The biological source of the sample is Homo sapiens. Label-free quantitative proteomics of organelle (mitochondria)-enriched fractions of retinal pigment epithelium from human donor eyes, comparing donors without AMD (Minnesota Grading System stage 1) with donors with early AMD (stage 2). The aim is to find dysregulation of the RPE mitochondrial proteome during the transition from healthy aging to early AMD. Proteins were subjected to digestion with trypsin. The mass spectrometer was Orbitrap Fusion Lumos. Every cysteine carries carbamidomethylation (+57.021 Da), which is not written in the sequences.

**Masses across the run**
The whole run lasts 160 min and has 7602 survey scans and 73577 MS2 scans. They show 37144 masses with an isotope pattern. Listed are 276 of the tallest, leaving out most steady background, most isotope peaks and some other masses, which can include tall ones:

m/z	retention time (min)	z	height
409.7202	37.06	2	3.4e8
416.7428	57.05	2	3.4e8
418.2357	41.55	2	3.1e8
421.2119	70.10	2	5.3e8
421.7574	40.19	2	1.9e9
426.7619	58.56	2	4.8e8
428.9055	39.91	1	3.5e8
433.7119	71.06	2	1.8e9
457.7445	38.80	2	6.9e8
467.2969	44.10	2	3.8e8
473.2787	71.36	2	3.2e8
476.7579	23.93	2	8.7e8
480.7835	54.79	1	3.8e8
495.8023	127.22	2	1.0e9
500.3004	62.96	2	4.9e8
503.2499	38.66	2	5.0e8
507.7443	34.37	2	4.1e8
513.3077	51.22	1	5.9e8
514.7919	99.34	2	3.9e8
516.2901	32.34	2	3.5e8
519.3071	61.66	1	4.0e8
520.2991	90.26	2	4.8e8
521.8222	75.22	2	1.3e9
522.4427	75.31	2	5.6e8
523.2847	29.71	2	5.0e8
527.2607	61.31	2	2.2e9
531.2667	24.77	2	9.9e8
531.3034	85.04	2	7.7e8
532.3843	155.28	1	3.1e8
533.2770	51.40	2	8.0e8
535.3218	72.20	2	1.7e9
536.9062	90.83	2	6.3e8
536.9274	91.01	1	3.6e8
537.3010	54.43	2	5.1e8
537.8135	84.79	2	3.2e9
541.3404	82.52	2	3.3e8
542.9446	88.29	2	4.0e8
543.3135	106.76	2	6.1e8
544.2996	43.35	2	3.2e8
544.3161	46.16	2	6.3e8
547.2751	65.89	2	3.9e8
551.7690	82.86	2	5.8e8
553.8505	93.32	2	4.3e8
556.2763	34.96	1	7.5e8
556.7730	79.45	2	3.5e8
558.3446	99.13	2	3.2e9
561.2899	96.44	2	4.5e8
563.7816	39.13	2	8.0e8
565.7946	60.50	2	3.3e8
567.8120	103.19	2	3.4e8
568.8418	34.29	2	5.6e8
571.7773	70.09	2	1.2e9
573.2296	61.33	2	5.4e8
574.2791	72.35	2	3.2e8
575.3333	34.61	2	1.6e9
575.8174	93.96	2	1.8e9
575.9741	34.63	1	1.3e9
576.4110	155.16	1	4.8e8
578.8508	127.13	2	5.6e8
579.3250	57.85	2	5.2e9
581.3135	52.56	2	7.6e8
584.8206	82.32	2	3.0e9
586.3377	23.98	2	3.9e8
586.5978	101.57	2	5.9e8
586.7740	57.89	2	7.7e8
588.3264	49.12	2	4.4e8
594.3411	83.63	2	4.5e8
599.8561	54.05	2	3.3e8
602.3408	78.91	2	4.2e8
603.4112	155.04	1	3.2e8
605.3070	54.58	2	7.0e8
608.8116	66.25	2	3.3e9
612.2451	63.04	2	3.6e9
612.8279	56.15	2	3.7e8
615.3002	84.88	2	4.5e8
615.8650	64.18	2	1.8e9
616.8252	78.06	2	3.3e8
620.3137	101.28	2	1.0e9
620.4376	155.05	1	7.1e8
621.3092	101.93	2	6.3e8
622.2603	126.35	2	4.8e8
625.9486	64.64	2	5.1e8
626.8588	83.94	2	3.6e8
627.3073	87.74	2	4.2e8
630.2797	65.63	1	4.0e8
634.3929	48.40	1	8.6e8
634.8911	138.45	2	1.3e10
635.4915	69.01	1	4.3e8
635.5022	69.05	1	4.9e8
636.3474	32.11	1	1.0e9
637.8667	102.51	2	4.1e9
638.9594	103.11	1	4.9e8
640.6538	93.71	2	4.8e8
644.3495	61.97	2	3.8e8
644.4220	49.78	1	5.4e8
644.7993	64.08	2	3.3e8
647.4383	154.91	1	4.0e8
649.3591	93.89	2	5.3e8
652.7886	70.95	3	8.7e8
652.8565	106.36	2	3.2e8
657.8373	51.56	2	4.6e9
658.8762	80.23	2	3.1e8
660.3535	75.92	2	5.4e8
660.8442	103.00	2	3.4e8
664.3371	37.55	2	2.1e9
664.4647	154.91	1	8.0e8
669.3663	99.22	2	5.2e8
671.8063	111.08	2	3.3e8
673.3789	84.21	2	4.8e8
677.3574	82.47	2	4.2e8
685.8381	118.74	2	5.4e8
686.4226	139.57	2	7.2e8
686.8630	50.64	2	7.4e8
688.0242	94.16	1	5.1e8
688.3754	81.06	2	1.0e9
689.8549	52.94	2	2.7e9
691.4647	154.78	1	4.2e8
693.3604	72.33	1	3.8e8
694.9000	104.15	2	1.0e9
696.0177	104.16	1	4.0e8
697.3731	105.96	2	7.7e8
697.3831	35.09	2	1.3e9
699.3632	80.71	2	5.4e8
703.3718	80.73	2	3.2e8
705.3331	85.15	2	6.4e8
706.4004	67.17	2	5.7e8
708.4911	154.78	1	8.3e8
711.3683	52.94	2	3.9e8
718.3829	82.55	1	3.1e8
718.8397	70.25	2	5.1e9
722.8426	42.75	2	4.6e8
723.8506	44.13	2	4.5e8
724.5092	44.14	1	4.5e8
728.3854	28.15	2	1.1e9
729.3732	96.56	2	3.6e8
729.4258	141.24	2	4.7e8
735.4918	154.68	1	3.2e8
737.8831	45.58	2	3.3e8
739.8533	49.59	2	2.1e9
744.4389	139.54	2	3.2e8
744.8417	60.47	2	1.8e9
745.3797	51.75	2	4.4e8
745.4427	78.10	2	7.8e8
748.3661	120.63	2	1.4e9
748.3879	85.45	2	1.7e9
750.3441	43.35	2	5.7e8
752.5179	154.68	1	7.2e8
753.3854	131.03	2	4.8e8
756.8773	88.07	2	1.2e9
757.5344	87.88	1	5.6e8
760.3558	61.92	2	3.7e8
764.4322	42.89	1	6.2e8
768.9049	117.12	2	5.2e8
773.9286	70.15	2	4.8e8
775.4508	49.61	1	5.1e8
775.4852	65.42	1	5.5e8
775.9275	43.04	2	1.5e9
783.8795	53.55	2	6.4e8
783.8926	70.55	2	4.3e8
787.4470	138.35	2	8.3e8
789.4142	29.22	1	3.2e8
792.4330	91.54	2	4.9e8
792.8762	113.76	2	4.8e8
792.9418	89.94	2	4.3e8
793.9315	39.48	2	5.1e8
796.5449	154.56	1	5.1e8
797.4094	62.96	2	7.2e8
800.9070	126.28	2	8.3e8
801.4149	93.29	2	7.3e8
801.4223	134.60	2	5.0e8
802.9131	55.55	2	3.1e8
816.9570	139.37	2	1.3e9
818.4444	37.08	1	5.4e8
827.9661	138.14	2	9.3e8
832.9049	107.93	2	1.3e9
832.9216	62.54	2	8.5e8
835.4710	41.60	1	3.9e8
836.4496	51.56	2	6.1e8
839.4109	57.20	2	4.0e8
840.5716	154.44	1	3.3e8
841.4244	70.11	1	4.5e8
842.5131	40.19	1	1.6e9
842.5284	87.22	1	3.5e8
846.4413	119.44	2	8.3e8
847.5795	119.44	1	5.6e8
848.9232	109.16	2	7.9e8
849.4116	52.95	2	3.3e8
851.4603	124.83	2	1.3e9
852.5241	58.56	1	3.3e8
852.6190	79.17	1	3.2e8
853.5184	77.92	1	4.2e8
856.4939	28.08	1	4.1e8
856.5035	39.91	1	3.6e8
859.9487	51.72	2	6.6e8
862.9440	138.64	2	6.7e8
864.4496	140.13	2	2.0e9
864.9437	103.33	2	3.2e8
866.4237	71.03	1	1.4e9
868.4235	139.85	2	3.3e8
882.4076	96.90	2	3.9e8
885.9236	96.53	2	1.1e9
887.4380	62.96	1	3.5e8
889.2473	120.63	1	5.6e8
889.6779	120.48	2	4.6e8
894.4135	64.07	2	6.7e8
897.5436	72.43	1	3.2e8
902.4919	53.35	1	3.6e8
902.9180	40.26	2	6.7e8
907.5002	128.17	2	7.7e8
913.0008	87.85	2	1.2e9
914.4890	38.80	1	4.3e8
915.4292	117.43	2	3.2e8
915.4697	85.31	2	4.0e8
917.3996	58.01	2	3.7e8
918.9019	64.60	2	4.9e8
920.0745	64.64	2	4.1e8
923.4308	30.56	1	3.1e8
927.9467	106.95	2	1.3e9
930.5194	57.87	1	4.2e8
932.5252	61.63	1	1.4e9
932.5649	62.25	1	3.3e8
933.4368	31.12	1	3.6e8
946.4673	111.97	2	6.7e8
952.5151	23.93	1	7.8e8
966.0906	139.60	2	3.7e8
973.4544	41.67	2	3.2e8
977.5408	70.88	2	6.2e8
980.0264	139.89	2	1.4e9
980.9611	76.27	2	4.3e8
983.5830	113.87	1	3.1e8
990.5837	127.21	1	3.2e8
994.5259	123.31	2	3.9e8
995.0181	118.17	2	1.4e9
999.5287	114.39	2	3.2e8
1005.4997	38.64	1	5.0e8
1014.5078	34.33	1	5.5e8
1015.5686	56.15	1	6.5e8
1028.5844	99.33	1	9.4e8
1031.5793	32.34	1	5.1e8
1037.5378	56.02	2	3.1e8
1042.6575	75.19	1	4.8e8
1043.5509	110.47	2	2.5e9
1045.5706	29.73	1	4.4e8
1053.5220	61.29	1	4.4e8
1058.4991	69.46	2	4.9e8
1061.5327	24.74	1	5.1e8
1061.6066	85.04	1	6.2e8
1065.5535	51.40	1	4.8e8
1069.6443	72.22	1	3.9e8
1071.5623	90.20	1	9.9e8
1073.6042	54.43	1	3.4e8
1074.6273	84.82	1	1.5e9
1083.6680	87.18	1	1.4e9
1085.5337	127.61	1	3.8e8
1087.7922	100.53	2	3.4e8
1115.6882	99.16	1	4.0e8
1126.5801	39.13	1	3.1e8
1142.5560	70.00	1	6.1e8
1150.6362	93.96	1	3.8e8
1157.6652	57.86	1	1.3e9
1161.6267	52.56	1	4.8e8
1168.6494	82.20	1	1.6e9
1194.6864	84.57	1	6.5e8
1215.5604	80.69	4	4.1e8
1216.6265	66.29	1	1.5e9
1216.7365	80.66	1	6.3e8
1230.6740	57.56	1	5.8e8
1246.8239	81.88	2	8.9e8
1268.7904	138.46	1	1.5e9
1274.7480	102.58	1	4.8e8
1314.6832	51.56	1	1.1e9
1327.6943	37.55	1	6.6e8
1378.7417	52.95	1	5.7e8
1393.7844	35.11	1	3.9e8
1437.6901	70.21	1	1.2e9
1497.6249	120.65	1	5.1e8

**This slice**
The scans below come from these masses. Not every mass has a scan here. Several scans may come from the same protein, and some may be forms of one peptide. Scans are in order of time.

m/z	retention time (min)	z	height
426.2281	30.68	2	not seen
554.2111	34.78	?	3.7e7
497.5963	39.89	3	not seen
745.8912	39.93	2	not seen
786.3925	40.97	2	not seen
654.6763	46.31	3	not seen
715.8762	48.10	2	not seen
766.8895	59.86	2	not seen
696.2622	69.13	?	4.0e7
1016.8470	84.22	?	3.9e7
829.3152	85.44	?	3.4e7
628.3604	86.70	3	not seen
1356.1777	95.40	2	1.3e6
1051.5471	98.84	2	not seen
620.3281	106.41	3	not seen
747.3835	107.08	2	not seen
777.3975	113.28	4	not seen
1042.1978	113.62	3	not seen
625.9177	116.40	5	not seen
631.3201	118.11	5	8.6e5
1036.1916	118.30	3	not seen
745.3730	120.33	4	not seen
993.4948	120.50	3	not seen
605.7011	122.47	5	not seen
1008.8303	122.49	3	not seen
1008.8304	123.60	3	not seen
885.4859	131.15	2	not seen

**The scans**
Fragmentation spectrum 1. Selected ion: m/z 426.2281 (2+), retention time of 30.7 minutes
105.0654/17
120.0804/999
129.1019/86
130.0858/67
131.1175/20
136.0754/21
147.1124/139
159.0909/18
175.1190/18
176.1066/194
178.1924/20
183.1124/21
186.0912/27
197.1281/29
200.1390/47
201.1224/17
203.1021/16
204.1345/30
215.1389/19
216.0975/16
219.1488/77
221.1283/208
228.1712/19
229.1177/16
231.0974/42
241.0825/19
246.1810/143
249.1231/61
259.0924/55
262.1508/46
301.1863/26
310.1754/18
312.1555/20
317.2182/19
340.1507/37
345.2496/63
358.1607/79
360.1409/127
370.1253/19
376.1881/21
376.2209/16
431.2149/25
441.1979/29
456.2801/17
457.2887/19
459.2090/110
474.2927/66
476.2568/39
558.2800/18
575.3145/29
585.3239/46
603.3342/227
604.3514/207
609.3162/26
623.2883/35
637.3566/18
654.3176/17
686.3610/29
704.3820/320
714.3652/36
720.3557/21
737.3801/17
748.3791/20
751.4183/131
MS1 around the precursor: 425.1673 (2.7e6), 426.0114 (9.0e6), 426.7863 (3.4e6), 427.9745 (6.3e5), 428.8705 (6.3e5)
Matched peaks:
- immonium F, 120.0804
- y6, 704.3820
- y5, 603.3342
- a2, 221.1283
- y2, 246.1810
- y1, 147.1124
- internal TEE, 360.1409
- internal TEEV, 459.2090
- y1-H2O, 129.1019
- internal EEV, 358.1607
- y1-NH3, 130.0858
- y4, 474.2927
- y3, 345.2496
- b2, 249.1231
- internal EE, 259.0924
- y5-H2O, 585.3239
- internal TE, 231.0974
- internal EEV-H2O, 340.1507
- internal EE-H2O, 241.0825
- y2-H2O, 228.1712
- y4-H2O, 456.2801
- internal EV-CO, 201.1224
- internal TE-CO, 203.1021
- internal EV, 229.1177
Rank 1: FTEEVVK
Estimated confidence: 99%
Alternatives: none

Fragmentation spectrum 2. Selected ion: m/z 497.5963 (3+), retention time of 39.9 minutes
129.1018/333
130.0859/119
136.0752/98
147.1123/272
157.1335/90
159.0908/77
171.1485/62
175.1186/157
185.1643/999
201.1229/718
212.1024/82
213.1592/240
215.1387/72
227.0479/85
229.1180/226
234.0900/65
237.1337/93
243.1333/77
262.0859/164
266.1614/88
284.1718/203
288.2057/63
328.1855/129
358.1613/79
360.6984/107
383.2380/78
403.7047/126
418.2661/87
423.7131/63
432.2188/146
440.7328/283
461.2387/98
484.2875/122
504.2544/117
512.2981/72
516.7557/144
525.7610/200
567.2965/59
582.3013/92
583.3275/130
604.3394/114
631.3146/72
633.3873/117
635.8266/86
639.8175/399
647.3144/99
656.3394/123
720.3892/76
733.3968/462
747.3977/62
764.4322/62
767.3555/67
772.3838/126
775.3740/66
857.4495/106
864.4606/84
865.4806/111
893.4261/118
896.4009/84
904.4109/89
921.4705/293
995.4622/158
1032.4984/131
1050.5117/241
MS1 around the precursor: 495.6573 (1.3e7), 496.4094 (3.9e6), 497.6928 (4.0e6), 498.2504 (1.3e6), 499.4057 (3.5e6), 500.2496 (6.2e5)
Matched peaks:
- a2, 185.1643
- internal ID-CO, 201.1229
- y11 2+, 639.8175
- y1-H2O, 129.1018
- y8, 921.4705
- y1, 147.1123
- y9, 1050.5117
- b2, 213.1592
- internal ID, 229.1180
- y2, 284.1718
- y9 2+, 525.7610
- b9, 995.4622
- y9-H2O 2+, 516.7557
- y9-H2O, 1032.4984
- b3, 328.1855
- y1-NH3, 130.0859
- y5, 633.3873
- y8 2+, 461.2387
- internal VH, 237.1337
- y10 2+, 582.3013
- y2-H2O, 266.1614
- internal DIE, 358.1613
- y3, 383.2380
- internal IE, 243.1333
- internal IE-CO, 215.1387
Rank 1: VIDIEGCAHIVHK
Estimated confidence: 99%
Alternatives: none

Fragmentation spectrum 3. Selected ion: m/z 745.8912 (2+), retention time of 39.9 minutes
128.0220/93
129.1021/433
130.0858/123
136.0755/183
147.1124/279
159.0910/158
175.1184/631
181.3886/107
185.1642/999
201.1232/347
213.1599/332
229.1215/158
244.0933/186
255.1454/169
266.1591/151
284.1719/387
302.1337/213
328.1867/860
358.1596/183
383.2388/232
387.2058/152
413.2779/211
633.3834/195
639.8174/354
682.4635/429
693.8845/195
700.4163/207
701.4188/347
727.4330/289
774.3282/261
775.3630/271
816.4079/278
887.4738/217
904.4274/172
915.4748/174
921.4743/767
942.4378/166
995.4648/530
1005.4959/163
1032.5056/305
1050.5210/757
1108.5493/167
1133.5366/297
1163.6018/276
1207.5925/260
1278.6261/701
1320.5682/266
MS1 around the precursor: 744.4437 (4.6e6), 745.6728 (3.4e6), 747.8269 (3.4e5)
The same neutral mass as scan 2, in a different charge state and at about the same time. Recurring here: scan 2's b9, y1, y2, y3, y5, y8, y9 and y11 2+.
Matched peaks:
- a2, 185.1642
- b3, 328.1867
- y8, 921.4743
- y9, 1050.5210
- y11, 1278.6261
- b9, 995.4648
- y1-H2O, 129.1021
- y2, 284.1719
- y11 2+, 639.8174
- b2, 213.1599
- y9-H2O, 1032.5056
- y1, 147.1124
- y10, 1163.6018
- y3, 383.2388
- y5, 633.3834
- internal DIE, 358.1596
- b10, 1108.5493
- y2-H2O, 266.1591
- y1-NH3, 130.0858
Rank 1: VIDIEGCAHIVHK
Estimated confidence: 99%
Alternatives: none

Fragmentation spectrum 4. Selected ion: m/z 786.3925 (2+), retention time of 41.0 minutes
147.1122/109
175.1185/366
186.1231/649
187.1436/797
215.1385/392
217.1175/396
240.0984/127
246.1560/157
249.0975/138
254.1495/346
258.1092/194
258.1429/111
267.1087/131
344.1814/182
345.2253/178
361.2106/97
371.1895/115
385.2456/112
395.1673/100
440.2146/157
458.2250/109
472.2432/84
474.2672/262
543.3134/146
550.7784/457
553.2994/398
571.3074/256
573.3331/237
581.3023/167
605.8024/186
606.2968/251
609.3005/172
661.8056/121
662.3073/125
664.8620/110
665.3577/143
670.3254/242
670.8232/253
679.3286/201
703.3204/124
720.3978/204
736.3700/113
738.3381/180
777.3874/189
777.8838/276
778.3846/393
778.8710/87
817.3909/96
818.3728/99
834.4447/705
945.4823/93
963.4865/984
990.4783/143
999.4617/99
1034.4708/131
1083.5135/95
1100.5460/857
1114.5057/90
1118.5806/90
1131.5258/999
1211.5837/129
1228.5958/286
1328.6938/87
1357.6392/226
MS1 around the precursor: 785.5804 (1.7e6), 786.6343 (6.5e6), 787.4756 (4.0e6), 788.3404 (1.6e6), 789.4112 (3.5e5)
Matched peaks:
- y8, 963.4865
- y9, 1100.5460
- a2, 187.1436
- y7, 834.4447
- y9 2+, 550.7784
- precursor-NH3 2+ M+1, 778.3846
- b2, 215.1385
- y1, 175.1185
- y10, 1228.5958
- precursor-NH3 2+, 777.8838
- y4, 474.2672
- y11-NH3 2+, 670.8232
- y10-NH3 2+, 606.2968
- y11-H2O 2+, 670.3254
- y5, 573.3331
- y11, 1357.6392
- y6, 720.3978
- y11 2+, 679.3286
- internal EQ, 258.1092
- precursor-H2O 2+, 777.3874
- y10-H2O 2+, 605.8024
- b3, 344.1814
- b6, 738.3381
- y3, 345.2253
- b5, 609.3005
- a5, 581.3023
- y2, 246.1560
- internal HE-H2O, 249.0975
- internal HE, 267.1087
- y10-NH3, 1211.5837
- internal EQ-H2O, 240.0984
- internal LEQ, 371.1895
- internal EQH, 395.1673
- b8, 999.4617
- y9-NH3, 1083.5135
- y8-H2O, 945.4823
- b4, 472.2432
Rank 1: TLEQHENFVEVAR
Estimated confidence: 99%
Alternatives: none

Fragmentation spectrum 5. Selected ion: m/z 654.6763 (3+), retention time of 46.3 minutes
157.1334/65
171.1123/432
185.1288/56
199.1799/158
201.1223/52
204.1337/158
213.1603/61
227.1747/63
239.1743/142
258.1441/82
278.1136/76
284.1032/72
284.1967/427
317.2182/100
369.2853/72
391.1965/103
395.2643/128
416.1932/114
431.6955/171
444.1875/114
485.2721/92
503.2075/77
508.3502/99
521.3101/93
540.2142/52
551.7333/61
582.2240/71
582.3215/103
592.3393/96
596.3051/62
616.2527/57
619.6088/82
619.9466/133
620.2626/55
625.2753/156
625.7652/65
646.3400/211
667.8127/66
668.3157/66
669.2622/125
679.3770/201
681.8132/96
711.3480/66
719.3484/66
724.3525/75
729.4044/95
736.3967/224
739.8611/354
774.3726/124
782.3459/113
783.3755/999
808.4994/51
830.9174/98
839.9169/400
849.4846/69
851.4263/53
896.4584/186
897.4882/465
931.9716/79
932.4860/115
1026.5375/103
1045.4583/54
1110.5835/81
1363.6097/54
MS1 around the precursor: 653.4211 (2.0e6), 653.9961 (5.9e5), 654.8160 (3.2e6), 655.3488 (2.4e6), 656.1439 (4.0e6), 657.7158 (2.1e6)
Matched peaks:
- y17 2+, 783.3755
- y9, 897.4882
- b2, 171.1123
- b3, 284.1967
- y18 2+, 839.9169
- y16 2+, 739.8611
- y19 2+, 896.4584
- internal LL-CO, 199.1799
- y2, 204.1337
- y17-H2O 2+, 774.3726
- y10, 1026.5375
- y3, 317.2182
- y18-H2O 2+, 830.9174
- y6, 592.3393
- y7, 729.4044
- y5, 521.3101
- internal LSG, 258.1441
- y20 2+, 931.9716
- y15 2+, 711.3480
- internal AL-CO, 157.1334
- internal LL, 227.1747
- internal AL, 185.1288
- internal LS, 201.1223
Rank 1: VALLSGGGSGHEPAHAGFIGK
Estimated confidence: 99%
Alternatives: none

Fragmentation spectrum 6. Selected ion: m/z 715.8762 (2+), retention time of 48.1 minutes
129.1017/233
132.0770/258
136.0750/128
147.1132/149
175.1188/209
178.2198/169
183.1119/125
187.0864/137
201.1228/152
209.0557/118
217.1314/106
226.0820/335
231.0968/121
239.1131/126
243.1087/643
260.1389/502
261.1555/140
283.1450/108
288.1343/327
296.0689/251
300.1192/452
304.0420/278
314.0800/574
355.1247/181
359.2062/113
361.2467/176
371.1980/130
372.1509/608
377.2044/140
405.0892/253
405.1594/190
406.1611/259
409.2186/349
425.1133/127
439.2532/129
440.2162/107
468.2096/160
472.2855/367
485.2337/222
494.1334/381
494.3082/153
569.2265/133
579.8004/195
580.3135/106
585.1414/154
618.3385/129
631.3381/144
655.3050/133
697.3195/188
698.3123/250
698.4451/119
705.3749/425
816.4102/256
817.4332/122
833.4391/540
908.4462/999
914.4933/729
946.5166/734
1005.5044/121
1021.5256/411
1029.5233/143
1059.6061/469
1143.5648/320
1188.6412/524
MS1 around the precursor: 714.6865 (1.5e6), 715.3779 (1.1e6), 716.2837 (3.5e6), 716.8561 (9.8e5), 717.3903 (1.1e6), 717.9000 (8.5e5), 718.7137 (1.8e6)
Matched peaks:
- y8, 946.5166
- b2, 243.1087
- b3, 372.1509
- y7, 833.4391
- y10, 1188.6412
- y9, 1059.6061
- y6, 705.3749
- y4-H2O, 472.2855
- b2-NH3, 226.0820
- y7-NH3, 816.4102
- y1-H2O, 129.1017
- b4, 485.2337
- b3-NH3, 355.1247
- b4-NH3, 468.2096
- y1, 147.1132
- y3, 377.2044
- y5, 618.3385
- b5-H2O, 580.3135
Rank 1: NQELLQSQLTEK
Estimated confidence: 99%
Alternatives: none
Probable co-eluting peptide: GITHIGYTDLPSR, 2+, precursor 715.37. Ions: y1 175.1188, y3 359.2062, b4 409.2186, y8 908.4462, y9 1021.5256

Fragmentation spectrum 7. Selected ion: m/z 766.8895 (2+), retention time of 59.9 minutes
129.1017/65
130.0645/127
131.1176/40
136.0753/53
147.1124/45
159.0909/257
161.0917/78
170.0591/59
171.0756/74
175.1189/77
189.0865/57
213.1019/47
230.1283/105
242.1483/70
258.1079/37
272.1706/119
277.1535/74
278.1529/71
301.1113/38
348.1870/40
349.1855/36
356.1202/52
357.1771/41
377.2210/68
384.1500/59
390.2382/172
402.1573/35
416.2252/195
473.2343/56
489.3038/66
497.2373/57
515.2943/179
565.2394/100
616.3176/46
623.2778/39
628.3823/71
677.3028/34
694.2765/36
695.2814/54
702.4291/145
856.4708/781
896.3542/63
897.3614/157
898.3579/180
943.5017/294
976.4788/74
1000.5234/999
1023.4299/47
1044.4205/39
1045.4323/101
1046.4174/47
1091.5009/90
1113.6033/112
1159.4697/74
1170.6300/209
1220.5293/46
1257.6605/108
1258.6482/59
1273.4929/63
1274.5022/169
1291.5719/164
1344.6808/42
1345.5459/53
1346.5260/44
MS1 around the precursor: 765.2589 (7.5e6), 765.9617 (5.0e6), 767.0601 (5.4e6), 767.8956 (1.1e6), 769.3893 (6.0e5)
Matched peaks:
- y10, 1000.5234
- y8, 856.4708
- y9, 943.5017
- y12, 1170.6300
- y4, 416.2252
- y5, 515.2943
- y2, 272.1706
- y11, 1113.6033
- y13, 1257.6605
- a2, 161.0917
- y1, 175.1189
- b2-H2O, 171.0756
- y6, 628.3823
- b2, 189.0865
- y14, 1344.6808
- b3-H2O, 258.1079
- b5-H2O, 402.1573
- b8, 677.3028
Rank 1: TSSSGLGSPMIVGSPR
Estimated confidence: 99%
Alternatives: none

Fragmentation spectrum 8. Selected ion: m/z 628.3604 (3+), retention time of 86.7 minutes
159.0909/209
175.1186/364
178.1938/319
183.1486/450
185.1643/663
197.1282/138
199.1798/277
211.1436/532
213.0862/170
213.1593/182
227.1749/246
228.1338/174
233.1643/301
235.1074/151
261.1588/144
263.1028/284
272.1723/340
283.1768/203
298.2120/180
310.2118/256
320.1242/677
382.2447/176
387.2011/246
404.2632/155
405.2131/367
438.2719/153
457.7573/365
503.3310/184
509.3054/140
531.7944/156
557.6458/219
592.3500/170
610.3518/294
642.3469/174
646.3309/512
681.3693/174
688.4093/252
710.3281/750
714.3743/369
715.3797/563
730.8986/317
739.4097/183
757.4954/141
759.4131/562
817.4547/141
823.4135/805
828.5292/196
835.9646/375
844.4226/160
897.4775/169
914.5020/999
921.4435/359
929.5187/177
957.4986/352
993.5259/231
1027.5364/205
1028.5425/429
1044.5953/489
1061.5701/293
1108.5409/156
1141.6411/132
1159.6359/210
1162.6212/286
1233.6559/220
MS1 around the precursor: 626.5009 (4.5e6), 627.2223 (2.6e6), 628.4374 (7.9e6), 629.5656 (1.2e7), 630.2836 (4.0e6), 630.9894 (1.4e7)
Matched peaks:
- y8, 914.5020
- a2, 185.1643
- y15 2+, 835.9646
- y8 2+, 457.7573
- y1, 175.1186
- y13 2+, 730.8986
- internal PLVQAT, 610.3518
- y9, 1061.5701
- y10, 1162.6212
- b3, 310.2118
- y6, 688.4093
- y11, 1233.6559
- y15 3+, 557.6458
- y4, 503.3310
- b2, 213.1593
- y12 2+, 681.3693
- y8-NH3, 897.4775
- y3, 404.2632
- internal PLVQ, 438.2719
- y7, 817.4547
- internal PLVQA, 509.3054
Rank 1: LVPLVQATFPENAVTKR
Estimated confidence: 99%
Alternatives: none
Probable co-eluting peptide: FDGILGM[+15.9949]AYPR, 2+, precursor 628.31. Ions: b2 263.1028, y2 272.1723, b3 320.1242, y6 710.3281, y7 823.4135, y10 1108.5409

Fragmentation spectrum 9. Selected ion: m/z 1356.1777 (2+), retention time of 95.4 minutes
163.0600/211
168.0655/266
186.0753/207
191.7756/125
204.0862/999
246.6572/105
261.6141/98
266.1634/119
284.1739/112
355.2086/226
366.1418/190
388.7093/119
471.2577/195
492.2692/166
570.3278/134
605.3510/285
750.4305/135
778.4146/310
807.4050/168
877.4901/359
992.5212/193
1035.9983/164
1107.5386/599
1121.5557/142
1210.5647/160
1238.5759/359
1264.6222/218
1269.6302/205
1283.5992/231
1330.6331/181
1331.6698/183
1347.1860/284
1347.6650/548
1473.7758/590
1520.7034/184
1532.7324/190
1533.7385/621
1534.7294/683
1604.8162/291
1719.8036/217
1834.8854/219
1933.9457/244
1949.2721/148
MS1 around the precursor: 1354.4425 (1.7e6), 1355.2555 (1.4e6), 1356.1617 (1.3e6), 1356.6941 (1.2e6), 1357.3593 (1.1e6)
Matched peaks:
- b11, 1107.5386
- y14, 1473.7758
- precursor-NH3 2+, 1347.6650
- b12, 1238.5759
- b9, 877.4901
- b8, 778.4146
- y15, 1604.8162
- y5, 605.3510
- precursor-H2O 2+, 1347.1860
- y18, 1933.9457
- y3, 355.2086
- y17, 1834.8854
- b5, 471.2577
- b10, 992.5212
- b15, 1520.7034
- y7, 807.4050
- y4, 492.2692
- y19 2+, 1035.9983
- b6, 570.3278
- y2-H2O, 266.1634
- y2, 284.1739
Rank 1: ALTNAVAHVDDMPNALSALSDLHAHK
Estimated confidence: 99%
Alternatives: none

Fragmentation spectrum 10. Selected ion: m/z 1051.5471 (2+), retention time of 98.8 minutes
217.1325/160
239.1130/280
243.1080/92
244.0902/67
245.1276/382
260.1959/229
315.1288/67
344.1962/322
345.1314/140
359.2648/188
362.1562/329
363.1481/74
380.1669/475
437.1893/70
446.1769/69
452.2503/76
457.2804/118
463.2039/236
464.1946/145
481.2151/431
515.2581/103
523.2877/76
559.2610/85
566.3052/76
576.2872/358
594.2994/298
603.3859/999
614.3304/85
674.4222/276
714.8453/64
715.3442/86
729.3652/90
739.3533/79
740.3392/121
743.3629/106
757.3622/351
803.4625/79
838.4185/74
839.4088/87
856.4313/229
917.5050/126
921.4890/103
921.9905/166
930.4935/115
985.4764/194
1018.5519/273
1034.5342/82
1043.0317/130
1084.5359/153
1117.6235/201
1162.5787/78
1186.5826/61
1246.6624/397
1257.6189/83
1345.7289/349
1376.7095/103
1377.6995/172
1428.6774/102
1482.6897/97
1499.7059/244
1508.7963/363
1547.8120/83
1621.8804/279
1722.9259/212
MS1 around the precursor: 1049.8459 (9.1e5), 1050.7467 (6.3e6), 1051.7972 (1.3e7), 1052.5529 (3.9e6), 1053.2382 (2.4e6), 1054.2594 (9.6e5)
Matched peaks:
- y5, 603.3859
- b3, 380.1669
- b4, 481.2151
- y11, 1246.6624
- internal PF, 245.1276
- y13, 1508.7963
- b5-H2O, 576.2872
- b6, 757.3622
- y12, 1345.7289
- b3-H2O, 362.1562
- internal PFV, 344.1962
- b5, 594.2994
- internal HT, 239.1130
- y14, 1621.8804
- y6, 674.4222
- y9, 1018.5519
- b13, 1499.7059
- b4-H2O, 463.2039
- y2, 260.1959
- b7, 856.4313
- y15, 1722.9259
- y10, 1117.6235
- b8, 985.4764
- y3, 359.2648
- y16-NH3 2+, 921.9905
- internal PF-CO, 217.1325
- b9, 1084.5359
- b4-NH3, 464.1946
- precursor-NH3 2+, 1043.0317
- y8, 917.5050
- b6-NH3, 740.3392
- internal PFVL, 457.2804
- y16 2+, 930.4935
- internal HTLY, 515.2581
- y16-H2O 2+, 921.4890
- b12, 1428.6774
- b13-NH3, 1482.6897
- b2, 243.1080
- a6, 729.3652
- b7-NH3, 839.4088
- b12 2+ M+1, 715.3442
- b6-H2O, 739.3533
- y7, 803.4625
- a5, 566.3052
- b7-H2O, 838.4185
- internal NEA, 315.1288
- internal NE, 244.0902
- b12 2+, 714.8453
Rank 1: NQHTLYVEVTNEAPFVLK
Estimated confidence: 99%
Alternatives: none

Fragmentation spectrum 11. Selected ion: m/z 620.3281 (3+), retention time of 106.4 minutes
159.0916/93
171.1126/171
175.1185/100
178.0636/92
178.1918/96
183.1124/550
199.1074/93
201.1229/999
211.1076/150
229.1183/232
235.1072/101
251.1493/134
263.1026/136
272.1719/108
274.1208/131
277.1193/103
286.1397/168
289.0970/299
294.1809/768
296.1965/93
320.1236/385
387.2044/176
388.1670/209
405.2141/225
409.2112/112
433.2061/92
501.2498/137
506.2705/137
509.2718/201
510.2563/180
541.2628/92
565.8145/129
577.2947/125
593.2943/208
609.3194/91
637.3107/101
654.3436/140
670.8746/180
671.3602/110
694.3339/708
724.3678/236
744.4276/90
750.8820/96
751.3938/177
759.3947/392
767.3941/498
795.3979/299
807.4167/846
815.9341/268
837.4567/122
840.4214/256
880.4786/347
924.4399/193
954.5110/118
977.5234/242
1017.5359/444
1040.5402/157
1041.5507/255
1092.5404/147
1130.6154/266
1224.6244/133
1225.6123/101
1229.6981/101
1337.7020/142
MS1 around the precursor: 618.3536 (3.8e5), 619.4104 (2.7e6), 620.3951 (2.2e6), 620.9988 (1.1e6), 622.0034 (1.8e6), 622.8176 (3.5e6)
Matched peaks:
- a2, 201.1229
- y14-NH3 2+, 807.4167
- y2, 294.1809
- y7, 767.3941
- y9, 1017.5359
- y13 2+, 759.3947
- y8, 880.4786
- internal CQ, 289.0970
- y14 2+, 815.9341
- y10, 1130.6154
- b2, 229.1183
- internal CQV, 388.1670
- y9 2+, 509.2718
- y4, 510.2563
- internal LG, 171.1126
- b2-H2O, 211.1076
- internal VICQ, 501.2498
- internal LH, 251.1493
- internal IC, 274.1208
- y10 2+, 565.8145
- y3, 409.2112
- y11, 1229.6981
- y13-NH3 2+, 750.8820
- y5, 609.3194
Rank 1: EVICQVLHLGTVTDFK
Estimated confidence: 99%
Alternatives: none
Probable co-eluting peptide: FDGILGMAYPR, 2+, precursor 620.31. Ions: y1 175.1185, b2 263.1026, y2 272.1719, b3 320.1236, b4 433.2061, y4 506.2705, y5 637.3107, y6 694.3339, y9 977.5234

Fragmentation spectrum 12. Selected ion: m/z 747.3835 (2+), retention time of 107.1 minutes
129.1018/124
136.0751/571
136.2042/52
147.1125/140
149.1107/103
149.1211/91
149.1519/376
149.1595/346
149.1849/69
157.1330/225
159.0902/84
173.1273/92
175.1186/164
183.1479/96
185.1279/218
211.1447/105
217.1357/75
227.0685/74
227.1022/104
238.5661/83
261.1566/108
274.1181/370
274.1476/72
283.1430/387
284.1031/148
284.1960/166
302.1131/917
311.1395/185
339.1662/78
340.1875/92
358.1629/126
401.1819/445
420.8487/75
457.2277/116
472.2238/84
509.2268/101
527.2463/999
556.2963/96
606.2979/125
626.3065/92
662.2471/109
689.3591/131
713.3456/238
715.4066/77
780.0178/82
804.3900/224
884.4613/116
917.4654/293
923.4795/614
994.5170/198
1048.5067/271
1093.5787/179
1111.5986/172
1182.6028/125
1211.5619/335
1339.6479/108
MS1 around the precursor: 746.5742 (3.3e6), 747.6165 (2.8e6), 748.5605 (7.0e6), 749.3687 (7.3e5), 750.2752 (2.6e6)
Matched peaks:
- y5, 527.2463
- b2, 302.1131
- y9, 923.4795
- b3, 401.1819
- a2, 274.1181
- y7, 713.3456
- y10, 994.5170
- y11, 1093.5787
- b2-H2O, 284.1031
- y1, 147.1125
- y1-H2O, 129.1018
- internal PI, 211.1447
- internal PE, 227.1022
- internal PI-CO, 183.1479
- y6, 626.3065
- immonium W, 159.0902
Rank 1: DWVVAPISVPEN[-17.0265]GK
Estimated confidence: 70%
Alternatives: none

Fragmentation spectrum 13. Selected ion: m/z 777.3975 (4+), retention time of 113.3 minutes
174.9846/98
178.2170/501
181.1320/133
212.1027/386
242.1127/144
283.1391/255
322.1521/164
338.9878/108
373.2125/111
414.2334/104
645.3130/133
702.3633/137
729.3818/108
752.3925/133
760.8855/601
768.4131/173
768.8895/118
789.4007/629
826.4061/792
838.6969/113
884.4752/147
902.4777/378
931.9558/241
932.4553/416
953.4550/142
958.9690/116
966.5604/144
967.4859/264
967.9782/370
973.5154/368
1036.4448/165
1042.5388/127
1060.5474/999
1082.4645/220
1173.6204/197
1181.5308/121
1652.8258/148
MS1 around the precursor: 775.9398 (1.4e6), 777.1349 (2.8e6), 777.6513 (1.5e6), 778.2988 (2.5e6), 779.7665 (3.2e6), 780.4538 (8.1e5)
Matched peaks:
- y10, 1060.5474
- b16 2+, 826.4061
- y7, 789.4007
- b15 2+, 760.8855
- b18 2+ M+1, 932.4553
- internal PN, 212.1027
- y8, 902.4777
- y9, 973.5154
- b19 2+, 967.4859
- internal PNA, 283.1391
- b18 2+, 931.9558
- y11, 1173.6204
- b9, 884.4752
- y6, 702.3633
- b19 3+, 645.3130
- y10-H2O, 1042.5388
- b19-NH3 2+, 958.9690
- b4, 414.2334
Rank 1: KVADALTNAVAHVDDMPNALSALSD[-18.0106]LHAHK
Estimated confidence: 35%
Alternatives: none

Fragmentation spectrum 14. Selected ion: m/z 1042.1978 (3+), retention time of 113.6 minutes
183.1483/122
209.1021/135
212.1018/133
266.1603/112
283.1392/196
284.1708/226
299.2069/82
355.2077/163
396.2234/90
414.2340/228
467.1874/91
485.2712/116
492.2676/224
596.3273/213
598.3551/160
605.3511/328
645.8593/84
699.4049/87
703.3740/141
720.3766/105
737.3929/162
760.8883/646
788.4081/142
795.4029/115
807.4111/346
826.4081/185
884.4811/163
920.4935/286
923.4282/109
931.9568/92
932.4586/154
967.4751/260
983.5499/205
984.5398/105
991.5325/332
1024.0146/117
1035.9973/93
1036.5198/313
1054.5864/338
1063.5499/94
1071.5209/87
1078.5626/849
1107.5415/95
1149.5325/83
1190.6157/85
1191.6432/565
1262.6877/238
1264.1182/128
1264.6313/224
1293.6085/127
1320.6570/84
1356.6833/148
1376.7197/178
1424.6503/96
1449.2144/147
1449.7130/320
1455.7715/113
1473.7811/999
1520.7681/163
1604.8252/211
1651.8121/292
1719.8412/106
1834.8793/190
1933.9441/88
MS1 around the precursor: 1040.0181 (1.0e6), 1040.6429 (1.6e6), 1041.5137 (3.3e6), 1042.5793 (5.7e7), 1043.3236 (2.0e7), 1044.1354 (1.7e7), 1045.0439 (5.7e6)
Against scan 9, the neutral mass is about 413.23 Da heavier. Shared peaks include that scan's y3, y4, y5, y7, y14, y15, y17 and y19 2+. Shifted by that mass: that scan's b5 to 884.4811 (b9 here), b6 to 983.5499 (b10 here), b8 to 1191.6432 (b12 here), b11 to 1520.7681 (b15 here), b12 to 1651.8121 (b16 here).
Matched peaks:
- y14, 1473.7811
- y10, 1078.5626
- b15 2+, 760.8883
- b12, 1191.6432
- y7, 807.4111
- b11, 1054.5864
- y9, 991.5325
- y5, 605.3511
- y28 2+ M+1, 1449.7130
- precursor-NH3 3+, 1036.5198
- b16, 1651.8121
- y8, 920.4935
- b19 2+, 967.4751
- y12, 1262.6877
- b4, 414.2340
- y2, 284.1708
- y4, 492.2676
- b12 2+, 596.3273
- y15, 1604.8252
- b10, 983.5499
- internal PNA, 283.1392
- y17, 1834.8793
- b16 2+, 826.4081
- y13, 1376.7197
- y3, 355.2077
- b15, 1520.7681
- b9, 884.4811
- y14 2+, 737.3929
- b6, 598.3551
- b18 2+ M+1, 932.4586
- y28 2+, 1449.2144
- b14 2+, 703.3740
- internal AH, 209.1021
- internal PN, 212.1018
- y24 2+, 1264.1182
- b20 2+, 1024.0146
- b5, 485.2712
- y14-H2O, 1455.7715
- y2-H2O, 266.1603
- y16, 1719.8412
- y6, 720.3766
- y19 2+, 1035.9973
- b18 2+, 931.9568
- internal HVDD, 467.1874
- b4-H2O, 396.2234
- b19, 1933.9441
- y20 2+, 1071.5209
- b7, 699.4049
- b13 2+, 645.8593
- y25 2+, 1320.6570
- b3, 299.2069
Rank 1: KVADALTNAVAHVDDMPNALSALSDLHAHK
Estimated confidence: 99%
Alternatives: none

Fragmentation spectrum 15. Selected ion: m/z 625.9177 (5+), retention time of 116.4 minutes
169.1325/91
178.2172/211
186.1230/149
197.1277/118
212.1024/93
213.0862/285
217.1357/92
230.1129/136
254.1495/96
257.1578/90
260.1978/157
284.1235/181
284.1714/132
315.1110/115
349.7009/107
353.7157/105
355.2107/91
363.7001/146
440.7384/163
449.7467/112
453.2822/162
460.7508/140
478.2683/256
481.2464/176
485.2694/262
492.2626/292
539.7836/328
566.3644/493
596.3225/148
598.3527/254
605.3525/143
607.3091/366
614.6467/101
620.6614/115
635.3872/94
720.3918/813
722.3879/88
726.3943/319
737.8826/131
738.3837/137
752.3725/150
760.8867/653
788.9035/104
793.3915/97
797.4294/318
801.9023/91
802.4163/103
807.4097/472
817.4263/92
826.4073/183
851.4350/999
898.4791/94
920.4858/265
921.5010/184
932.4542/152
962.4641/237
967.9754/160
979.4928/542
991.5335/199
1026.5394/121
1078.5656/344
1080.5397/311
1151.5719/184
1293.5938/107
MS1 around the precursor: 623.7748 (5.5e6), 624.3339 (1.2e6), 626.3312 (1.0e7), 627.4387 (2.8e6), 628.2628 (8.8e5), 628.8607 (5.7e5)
Compared with scan 14, this peptide measures about 0.98 Da heavier. The peaks in common include scan 14's y3, y4, y5, y6, y7, y8, y9 and y10. Moved by the same mass, divided by the ion's charge: that scan's b18 2+ to 932.4542, b19 2+ to 967.9754, y14 2+ to 737.8826.
Matched peaks:
- y6, 720.3918
- b15 2+, 760.8867
- y7, 807.4097
- y10, 1078.5656
- y10 2+, 539.7836
- y4, 492.2626
- internal PN[+0.9840], 213.0862
- y8, 920.4858
- b5, 485.2694
- b6, 598.3527
- y9, 991.5335
- b23-NH3 2+, 1151.5719
- b16 2+, 826.4073
- internal PN[+0.9840]A, 284.1235
- b19 2+, 967.9754
- b18 2+, 932.4542
- b15-NH3 2+, 752.3725
- b12 2+, 596.3225
- y5, 605.3525
- y8 2+, 460.7508
- y14 2+ M+1, 738.3837
- y2, 284.1714
- y14 2+, 737.8826
- y3, 355.2107
Rank 1: KVADALTNAVAHVDDMPN[+0.9840]ALSALSDLHAHK
Estimated confidence: 95%
Alternatives: none

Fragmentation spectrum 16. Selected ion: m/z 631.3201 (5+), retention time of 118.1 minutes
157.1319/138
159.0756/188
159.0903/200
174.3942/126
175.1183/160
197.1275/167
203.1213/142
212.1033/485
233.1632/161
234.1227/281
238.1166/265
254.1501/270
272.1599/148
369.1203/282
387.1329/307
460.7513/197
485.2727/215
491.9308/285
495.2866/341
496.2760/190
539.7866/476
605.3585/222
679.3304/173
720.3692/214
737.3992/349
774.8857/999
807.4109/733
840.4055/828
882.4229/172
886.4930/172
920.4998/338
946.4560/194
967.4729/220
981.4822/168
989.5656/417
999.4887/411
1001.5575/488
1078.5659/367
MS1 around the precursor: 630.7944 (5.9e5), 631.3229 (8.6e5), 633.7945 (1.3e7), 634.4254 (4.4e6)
Matched peaks:
- b15 2+, 774.8857
- b16 2+, 840.4055
- y7, 807.4109
- internal PN, 212.1033
- y10 2+, 539.7866
- y10, 1078.5659
- y14 2+, 737.3992
- y8, 920.4998
- y14 3+, 491.9308
- internal ALS-H2O, 254.1501
- y5, 605.3585
- y18 2+, 967.4729
- b5, 485.2727
- y6, 720.3692
- y8 2+, 460.7513
- y9 2+, 496.2760
- internal SA, 159.0756
- b19 2+, 981.4822
- internal ALS, 272.1599
Rank 1: KVADALT[+27.9949]NAVAHVDDMPNALSALSDLHAHK
Estimated confidence: 25%
Alternatives: [+27.9949]-KVADALTNAVAHVDDMPNALSALSDLHAHK (10%)
The peaks do not settle the modification site.

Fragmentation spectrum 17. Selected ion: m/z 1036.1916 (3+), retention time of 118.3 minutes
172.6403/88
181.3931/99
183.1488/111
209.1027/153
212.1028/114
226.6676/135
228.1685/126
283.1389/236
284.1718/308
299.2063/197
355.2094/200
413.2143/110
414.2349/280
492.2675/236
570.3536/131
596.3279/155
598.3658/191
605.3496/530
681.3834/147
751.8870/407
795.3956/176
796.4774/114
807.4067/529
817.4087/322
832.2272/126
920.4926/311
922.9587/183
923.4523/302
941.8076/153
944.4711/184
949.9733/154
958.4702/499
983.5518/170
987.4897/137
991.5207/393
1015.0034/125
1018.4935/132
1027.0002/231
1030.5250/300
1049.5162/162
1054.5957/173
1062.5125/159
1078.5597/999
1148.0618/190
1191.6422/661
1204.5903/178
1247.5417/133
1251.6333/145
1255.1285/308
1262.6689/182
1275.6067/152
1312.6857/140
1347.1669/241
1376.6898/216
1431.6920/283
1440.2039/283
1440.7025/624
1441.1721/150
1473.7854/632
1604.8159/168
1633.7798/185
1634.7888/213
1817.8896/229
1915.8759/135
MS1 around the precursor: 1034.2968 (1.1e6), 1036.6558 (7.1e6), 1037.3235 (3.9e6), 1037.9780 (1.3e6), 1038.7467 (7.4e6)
Matched peaks:
- y10, 1078.5597
- b12, 1191.6422
- y14, 1473.7854
- y28 2+ M+1, 1440.7025
- y5, 605.3496
- y7, 807.4067
- b19 2+, 958.4702
- b15 2+, 751.8870
- y9, 991.5207
- b16 2+, 817.4087
- y8, 920.4926
- y24 2+, 1255.1285
- y2, 284.1718
- b18 2+ M+1, 923.4523
- precursor-NH3 3+, 1030.5250
- y28 2+, 1440.2039
- y28-NH3 2+, 1431.6920
- b4, 414.2349
- y26 2+, 1347.1669
- y4, 492.2675
- internal PNA, 283.1389
- y19 2+, 1027.0002
- b27 2+, 1376.6898
- b16 M+1, 1634.7888
- y3, 355.2094
- b3, 299.2063
- b6, 598.3658
- b16, 1633.7798
- b18 2+, 922.9587
- y12, 1262.6689
- y23 2+, 1204.5903
- b11, 1054.5957
- b10, 983.5518
- y15, 1604.8159
- b21-H2O 2+, 1049.5162
- y20 2+, 1062.5125
- b12 2+, 596.3279
- b19-NH3 2+, 949.9733
- internal AH, 209.1027
- b7-H2O, 681.3834
- b25 2+, 1251.6333
- y19-NH3 2+, 1018.4935
- b2, 228.1685
- b20 2+, 1015.0034
- internal PN, 212.1028
Rank 1: KVADALTNAVAHVD[-18.0106]DMPNALSALSDLHAHK
Estimated confidence: 40%
Alternatives: KVADALTNAVAHVDD[-18.0106]MPNALSALSDLHAHK (40%)
The peaks do not settle the modification site.

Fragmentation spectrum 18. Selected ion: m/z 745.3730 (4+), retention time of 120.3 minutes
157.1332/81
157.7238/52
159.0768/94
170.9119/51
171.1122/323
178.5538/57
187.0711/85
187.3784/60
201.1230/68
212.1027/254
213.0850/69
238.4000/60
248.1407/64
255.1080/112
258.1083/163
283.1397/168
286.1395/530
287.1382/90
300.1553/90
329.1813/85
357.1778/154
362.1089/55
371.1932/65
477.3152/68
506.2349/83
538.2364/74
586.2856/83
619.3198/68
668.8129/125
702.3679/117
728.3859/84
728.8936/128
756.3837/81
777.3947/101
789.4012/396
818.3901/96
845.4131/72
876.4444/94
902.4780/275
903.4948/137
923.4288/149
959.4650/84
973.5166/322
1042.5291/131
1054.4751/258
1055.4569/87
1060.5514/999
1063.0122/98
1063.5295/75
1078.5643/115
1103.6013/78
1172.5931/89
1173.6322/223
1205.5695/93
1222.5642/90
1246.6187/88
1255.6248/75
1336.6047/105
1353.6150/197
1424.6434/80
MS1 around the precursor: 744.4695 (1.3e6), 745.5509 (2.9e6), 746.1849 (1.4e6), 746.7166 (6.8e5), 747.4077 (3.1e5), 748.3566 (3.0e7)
Matched peaks:
- y10, 1060.5514
- b3, 286.1395
- y7, 789.4012
- b2, 171.1122
- y9, 973.5166
- y8, 902.4780
- internal PN, 212.1027
- y11, 1173.6322
- internal PNA, 283.1397
- internal ADA, 258.1083
- b4, 357.1778
- y10-H2O, 1042.5291
- y14 2+ M+1, 728.8936
- y6, 702.3679
- internal SA, 159.0768
- internal DAL, 300.1553
- y24-NH3 2+, 1246.6187
- a4, 329.1813
- internal AD, 187.0711
- y14 2+, 728.3859
- b8, 756.3837
- internal LS, 201.1230
- internal ADAL, 371.1932
Rank 1: VADALTNAVAHVDDMPNALSALSD[-18.0106]LHAHK
Estimated confidence: 35%
Alternatives: none

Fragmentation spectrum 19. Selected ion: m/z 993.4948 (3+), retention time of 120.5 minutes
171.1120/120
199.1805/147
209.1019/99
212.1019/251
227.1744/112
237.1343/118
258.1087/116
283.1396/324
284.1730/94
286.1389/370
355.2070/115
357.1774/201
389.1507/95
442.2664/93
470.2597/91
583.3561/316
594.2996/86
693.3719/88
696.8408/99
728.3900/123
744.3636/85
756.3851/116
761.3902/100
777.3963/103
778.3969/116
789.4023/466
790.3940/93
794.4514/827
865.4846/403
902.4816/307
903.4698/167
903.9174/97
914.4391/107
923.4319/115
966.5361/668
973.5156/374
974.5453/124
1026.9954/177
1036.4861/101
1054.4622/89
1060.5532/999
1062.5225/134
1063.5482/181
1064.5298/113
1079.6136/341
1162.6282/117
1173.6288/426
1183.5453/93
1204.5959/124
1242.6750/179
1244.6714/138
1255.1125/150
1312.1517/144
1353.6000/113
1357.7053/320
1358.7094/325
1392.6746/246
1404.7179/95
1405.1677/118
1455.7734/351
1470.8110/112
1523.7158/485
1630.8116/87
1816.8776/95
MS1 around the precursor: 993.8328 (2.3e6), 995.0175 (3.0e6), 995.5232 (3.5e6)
Matched peaks:
- y10, 1060.5532
- b15, 1523.7158
- y7, 789.4023
- y11, 1173.6288
- y9, 973.5156
- b3, 286.1389
- y14, 1455.7734
- y13, 1358.7094
- internal PNA, 283.1396
- y8, 902.4816
- internal PN, 212.1019
- b14, 1392.6746
- b4, 357.1774
- b11, 1063.5482
- y19 2+, 1026.9954
- y24 2+, 1255.1125
- y12, 1244.6714
- y20 2+, 1062.5225
- y23 2+, 1204.5959
- y14 2+, 728.3900
- b2, 171.1120
- internal HV, 237.1343
- b12, 1162.6282
- b8, 756.3851
- internal ADA, 258.1087
- y3, 355.2070
- b14 2+, 696.8408
- internal AH, 209.1019
- y27 2+, 1404.7179
- y17, 1816.8776
- y2, 284.1730
- a5, 442.2664
- b5, 470.2597
Rank 1: VADALTNAVAHVDDMPNALSALSD[-18.0106]LHAHK
Estimated confidence: 70%
Alternatives: VADALTNAVAHVDDMPNALSALS[-18.0106]DLHAHK (20%)
The peaks do not settle the modification site.

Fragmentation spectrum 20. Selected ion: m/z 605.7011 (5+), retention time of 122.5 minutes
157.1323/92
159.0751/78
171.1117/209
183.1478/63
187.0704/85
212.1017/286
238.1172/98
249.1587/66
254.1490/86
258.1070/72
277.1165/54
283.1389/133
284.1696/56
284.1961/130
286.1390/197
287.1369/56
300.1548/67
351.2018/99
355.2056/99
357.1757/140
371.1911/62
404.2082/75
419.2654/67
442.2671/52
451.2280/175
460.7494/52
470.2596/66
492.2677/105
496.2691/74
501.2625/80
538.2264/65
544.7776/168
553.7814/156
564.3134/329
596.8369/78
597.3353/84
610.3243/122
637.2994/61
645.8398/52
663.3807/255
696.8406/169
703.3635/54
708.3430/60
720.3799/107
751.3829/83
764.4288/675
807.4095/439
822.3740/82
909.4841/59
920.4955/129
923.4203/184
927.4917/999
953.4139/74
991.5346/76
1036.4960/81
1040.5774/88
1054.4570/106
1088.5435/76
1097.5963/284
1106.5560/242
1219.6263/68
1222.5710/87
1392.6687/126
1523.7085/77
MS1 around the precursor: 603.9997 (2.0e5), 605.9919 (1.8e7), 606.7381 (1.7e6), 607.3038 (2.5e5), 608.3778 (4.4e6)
Against scan 14, this peptide measures about 100.10 Da lighter. Recurring here: that scan's y2, y3, y4, y6, y7, y8 and y9.
Matched peaks:
- y7, 807.4095
- internal PN, 212.1017
- y10, 1106.5560
- b2, 171.1117
- b3, 286.1390
- y17-NH3 2+, 923.4203
- b14 2+, 696.8406
- y10-H2O 2+, 544.7776
- y10 2+, 553.7814
- b4, 357.1757
- internal PNA, 283.1389
- y8, 920.4955
- b14, 1392.6687
- y11 2+, 610.3243
- y6, 720.3799
- y4, 492.2677
- y3, 355.2056
- internal AD, 187.0704
- y14 2+, 751.3829
- y14 3+, 501.2625
- internal AD-CO, 159.0751
- b15, 1523.7085
- y10-H2O, 1088.5435
- y9, 991.5346
- y7 2+, 404.2082
- y9 2+, 496.2691
- internal ADA, 258.1070
- y11, 1219.6263
- internal DAL, 300.1548
- b5, 470.2596
- internal ADAL, 371.1911
- y2, 284.1696
- internal TNA, 287.1369
- a5, 442.2671
- y8 2+, 460.7494
- y12 2+, 645.8398
Rank 1: VADALTNAVAHVDDMPNALS[+27.9949]ALSDLHAHK
Estimated confidence: 90%
Alternatives: none

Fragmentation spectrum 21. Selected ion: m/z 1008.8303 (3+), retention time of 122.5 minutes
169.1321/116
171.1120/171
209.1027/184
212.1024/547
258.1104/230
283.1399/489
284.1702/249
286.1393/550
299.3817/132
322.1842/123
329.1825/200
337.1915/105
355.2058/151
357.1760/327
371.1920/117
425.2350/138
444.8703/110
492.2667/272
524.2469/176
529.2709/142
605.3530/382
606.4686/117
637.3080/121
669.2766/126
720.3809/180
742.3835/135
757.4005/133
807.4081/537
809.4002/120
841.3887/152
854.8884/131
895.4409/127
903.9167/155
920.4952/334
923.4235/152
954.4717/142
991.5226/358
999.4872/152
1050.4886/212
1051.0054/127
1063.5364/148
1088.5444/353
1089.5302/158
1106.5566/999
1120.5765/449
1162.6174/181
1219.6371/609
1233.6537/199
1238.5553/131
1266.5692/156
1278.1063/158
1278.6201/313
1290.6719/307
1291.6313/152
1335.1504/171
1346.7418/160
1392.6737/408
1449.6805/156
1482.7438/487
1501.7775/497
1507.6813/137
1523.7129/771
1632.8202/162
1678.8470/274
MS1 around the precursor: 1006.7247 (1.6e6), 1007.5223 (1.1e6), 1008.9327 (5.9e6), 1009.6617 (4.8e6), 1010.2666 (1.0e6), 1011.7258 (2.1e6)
The same neutral mass as scan 20, in a different charge state and at about the same time. Shared peaks include that scan's y3, y4, y6, y7, y8, y9, y10 and y11.
Matched peaks:
- y10, 1106.5566
- b15, 1523.7129
- y11, 1219.6371
- b3, 286.1393
- internal PN, 212.1024
- y7, 807.4081
- y14, 1501.7775
- internal PNA, 283.1399
- b14, 1392.6737
- y5, 605.3530
- y9, 991.5226
- y10-H2O, 1088.5444
- y8, 920.4952
- b4, 357.1760
- y12, 1290.6719
- y4, 492.2667
- y2, 284.1702
- internal ADA, 258.1104
- a4, 329.1825
- internal AH, 209.1027
- b12, 1162.6174
- y6, 720.3809
- b2, 171.1120
- y15, 1632.8202
- y10-NH3, 1089.5302
- y24 2+, 1278.1063
- y17-NH3 2+, 923.4235
- y3, 355.2058
- b11, 1063.5364
- y14-H2O 2+, 742.3835
- internal LHA, 322.1842
- internal ADAL, 371.1920
Rank 1: VADALTNAVAHVDDMPNALS[+27.9949]ALSDLHAHK
Estimated confidence: 90%
Alternatives: none

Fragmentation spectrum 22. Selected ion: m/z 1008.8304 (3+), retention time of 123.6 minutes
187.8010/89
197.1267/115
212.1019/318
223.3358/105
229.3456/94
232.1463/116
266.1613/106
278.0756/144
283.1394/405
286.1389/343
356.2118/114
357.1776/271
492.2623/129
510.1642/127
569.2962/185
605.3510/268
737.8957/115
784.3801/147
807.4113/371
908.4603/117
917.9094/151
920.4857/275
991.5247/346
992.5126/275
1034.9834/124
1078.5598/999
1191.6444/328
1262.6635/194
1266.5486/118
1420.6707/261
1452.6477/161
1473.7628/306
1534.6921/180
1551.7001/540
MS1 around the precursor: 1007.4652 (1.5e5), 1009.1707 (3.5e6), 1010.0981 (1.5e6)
Matched peaks:
- y10, 1078.5598
- b15, 1551.7001
- internal PNA, 283.1394
- y7, 807.4113
- y9, 991.5247
- b3, 286.1389
- y11, 1191.6444
- internal PN, 212.1019
- y14, 1473.7628
- y8, 920.4857
- b4, 357.1776
- y5, 605.3510
- b14, 1420.6707
- y12, 1262.6635
- b15-NH3, 1534.6921
- b8, 784.3801
- y4, 492.2623
- y2-H2O, 266.1613
Rank 1: VADALT[+27.9949]NAVAHVDDMPNALSALSDLHAHK
Estimated confidence: 35%
Alternatives: none

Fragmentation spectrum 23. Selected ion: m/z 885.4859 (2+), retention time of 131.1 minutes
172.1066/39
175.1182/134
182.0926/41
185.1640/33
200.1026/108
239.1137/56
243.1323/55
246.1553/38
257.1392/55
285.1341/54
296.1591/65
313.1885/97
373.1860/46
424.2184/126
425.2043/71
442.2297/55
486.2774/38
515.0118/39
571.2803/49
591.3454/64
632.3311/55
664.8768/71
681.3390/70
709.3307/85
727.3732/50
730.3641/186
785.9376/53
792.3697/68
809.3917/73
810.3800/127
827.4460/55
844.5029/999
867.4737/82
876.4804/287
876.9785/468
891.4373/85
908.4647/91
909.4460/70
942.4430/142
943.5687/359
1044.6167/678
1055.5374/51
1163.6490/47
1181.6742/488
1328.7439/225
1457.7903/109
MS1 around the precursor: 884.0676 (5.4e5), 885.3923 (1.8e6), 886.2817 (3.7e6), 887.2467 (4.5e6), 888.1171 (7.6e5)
Matched peaks:
- y7, 844.5029
- y9, 1044.6167
- y10, 1181.6742
- precursor-NH3 2+, 876.9785
- y8, 943.5687
- precursor-H2O 2+, 876.4804
- y11, 1328.7439
- y1, 175.1182
- b7-NH3, 810.3800
- b4-H2O, 424.2184
- y12, 1457.7903
- b2, 200.1026
- b3, 313.1885
- b8-H2O, 908.4647
- b6-NH3, 709.3307
- b7-H2O, 809.3917
- y11 2+, 664.8768
- b4-NH3, 425.2043
- b8-NH3, 909.4460
- b3-NH3, 296.1591
- y10 2+, 591.3454
- internal HT, 239.1137
- internal LE, 243.1323
- b4, 442.2297
- internal FH-CO, 257.1392
- internal FH, 285.1341
- y13 2+, 785.9376
- b5-H2O, 571.2803
- internal PFQ, 373.1860
- b2-H2O, 182.0926
- a2, 172.1066
- y2, 246.1553
Rank 1: QALEFHTVPFQLLAR
Estimated confidence: 99%
Alternatives: none

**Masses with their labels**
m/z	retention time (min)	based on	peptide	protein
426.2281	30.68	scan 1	FTEEVVK	ALDH9A1
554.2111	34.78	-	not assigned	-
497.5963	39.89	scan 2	VIDIEGCAHIVHK	CTH
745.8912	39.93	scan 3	VIDIEGCAHIVHK	CTH
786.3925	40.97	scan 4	TLEQHENFVEVAR	ANK1
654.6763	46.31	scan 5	VALLSGGGSGHEPAHAGFIGK	TKFC
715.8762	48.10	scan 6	NQELLQSQLTEK	USO1
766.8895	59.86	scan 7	TSSSGLGSPMIVGSPR	MYADM
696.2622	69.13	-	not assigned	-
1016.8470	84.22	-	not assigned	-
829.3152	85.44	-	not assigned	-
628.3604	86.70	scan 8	LVPLVQATFPENAVTKR	ANK1
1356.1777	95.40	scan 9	ALTNAVAHVDDMPNALSALSDLHAHK	HBA1 (or a close relative)
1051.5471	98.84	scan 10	NQHTLYVEVTNEAPFVLK	CDH3
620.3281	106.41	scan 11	EVICQVLHLGTVTDFK	CD200
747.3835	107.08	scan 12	DWVVAPISVPEN[-17.0265]GK (uncertain)	CDH3, if the peptide is right
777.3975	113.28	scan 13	KVADALTNAVAHVDDMPNALSALSD[-18.0106]LHAHK (only a guess)	HBA1 (or a close relative), if the peptide is right
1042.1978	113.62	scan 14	KVADALTNAVAHVDDMPNALSALSDLHAHK	HBA1 (or a close relative)
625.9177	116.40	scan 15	KVADALTNAVAHVDDMPN[+0.9840]ALSALSDLHAHK	HBA1 (or a close relative)
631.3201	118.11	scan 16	KVADALT[+27.9949]NAVAHVDDMPNALSALSDLHAHK (only a guess)	HBA1 (or a close relative), if the peptide is right
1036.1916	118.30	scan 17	KVADALTNAVAHVD[-18.0106]DMPNALSALSDLHAHK (only a guess)	HBA1 (or a close relative), if the peptide is right
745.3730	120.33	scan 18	VADALTNAVAHVDDMPNALSALSD[-18.0106]LHAHK (only a guess)	HBA1 (or a close relative), if the peptide is right
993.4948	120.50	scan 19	VADALTNAVAHVDDMPNALSALSD[-18.0106]LHAHK (site uncertain)	HBA1 (or a close relative)
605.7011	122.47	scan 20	VADALTNAVAHVDDMPNALS[+27.9949]ALSDLHAHK	HBA1 (or a close relative)
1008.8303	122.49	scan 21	VADALTNAVAHVDDMPNALS[+27.9949]ALSDLHAHK	HBA1 (or a close relative)
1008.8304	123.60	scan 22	VADALT[+27.9949]NAVAHVDDMPNALSALSDLHAHK (only a guess)	HBA1 (or a close relative), if the peptide is right
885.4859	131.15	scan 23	QALEFHTVPFQLLAR	LGALS3BP

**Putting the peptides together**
- Scans 4 and 8: 2 peptides of Ankyrin-1 (ANK1, P16157). These scans cover residues 1087-1103 and 1269-1281 of its 1881 residues.
- Scans 9, 14, 15, 19, 20 and 21: 3 peptides of Hemoglobin subunit alpha (HBA1, P69905). These scans cover residues 62-91 of its 142 residues. Scans 13, 16, 17, 18 and 22 may belong here too.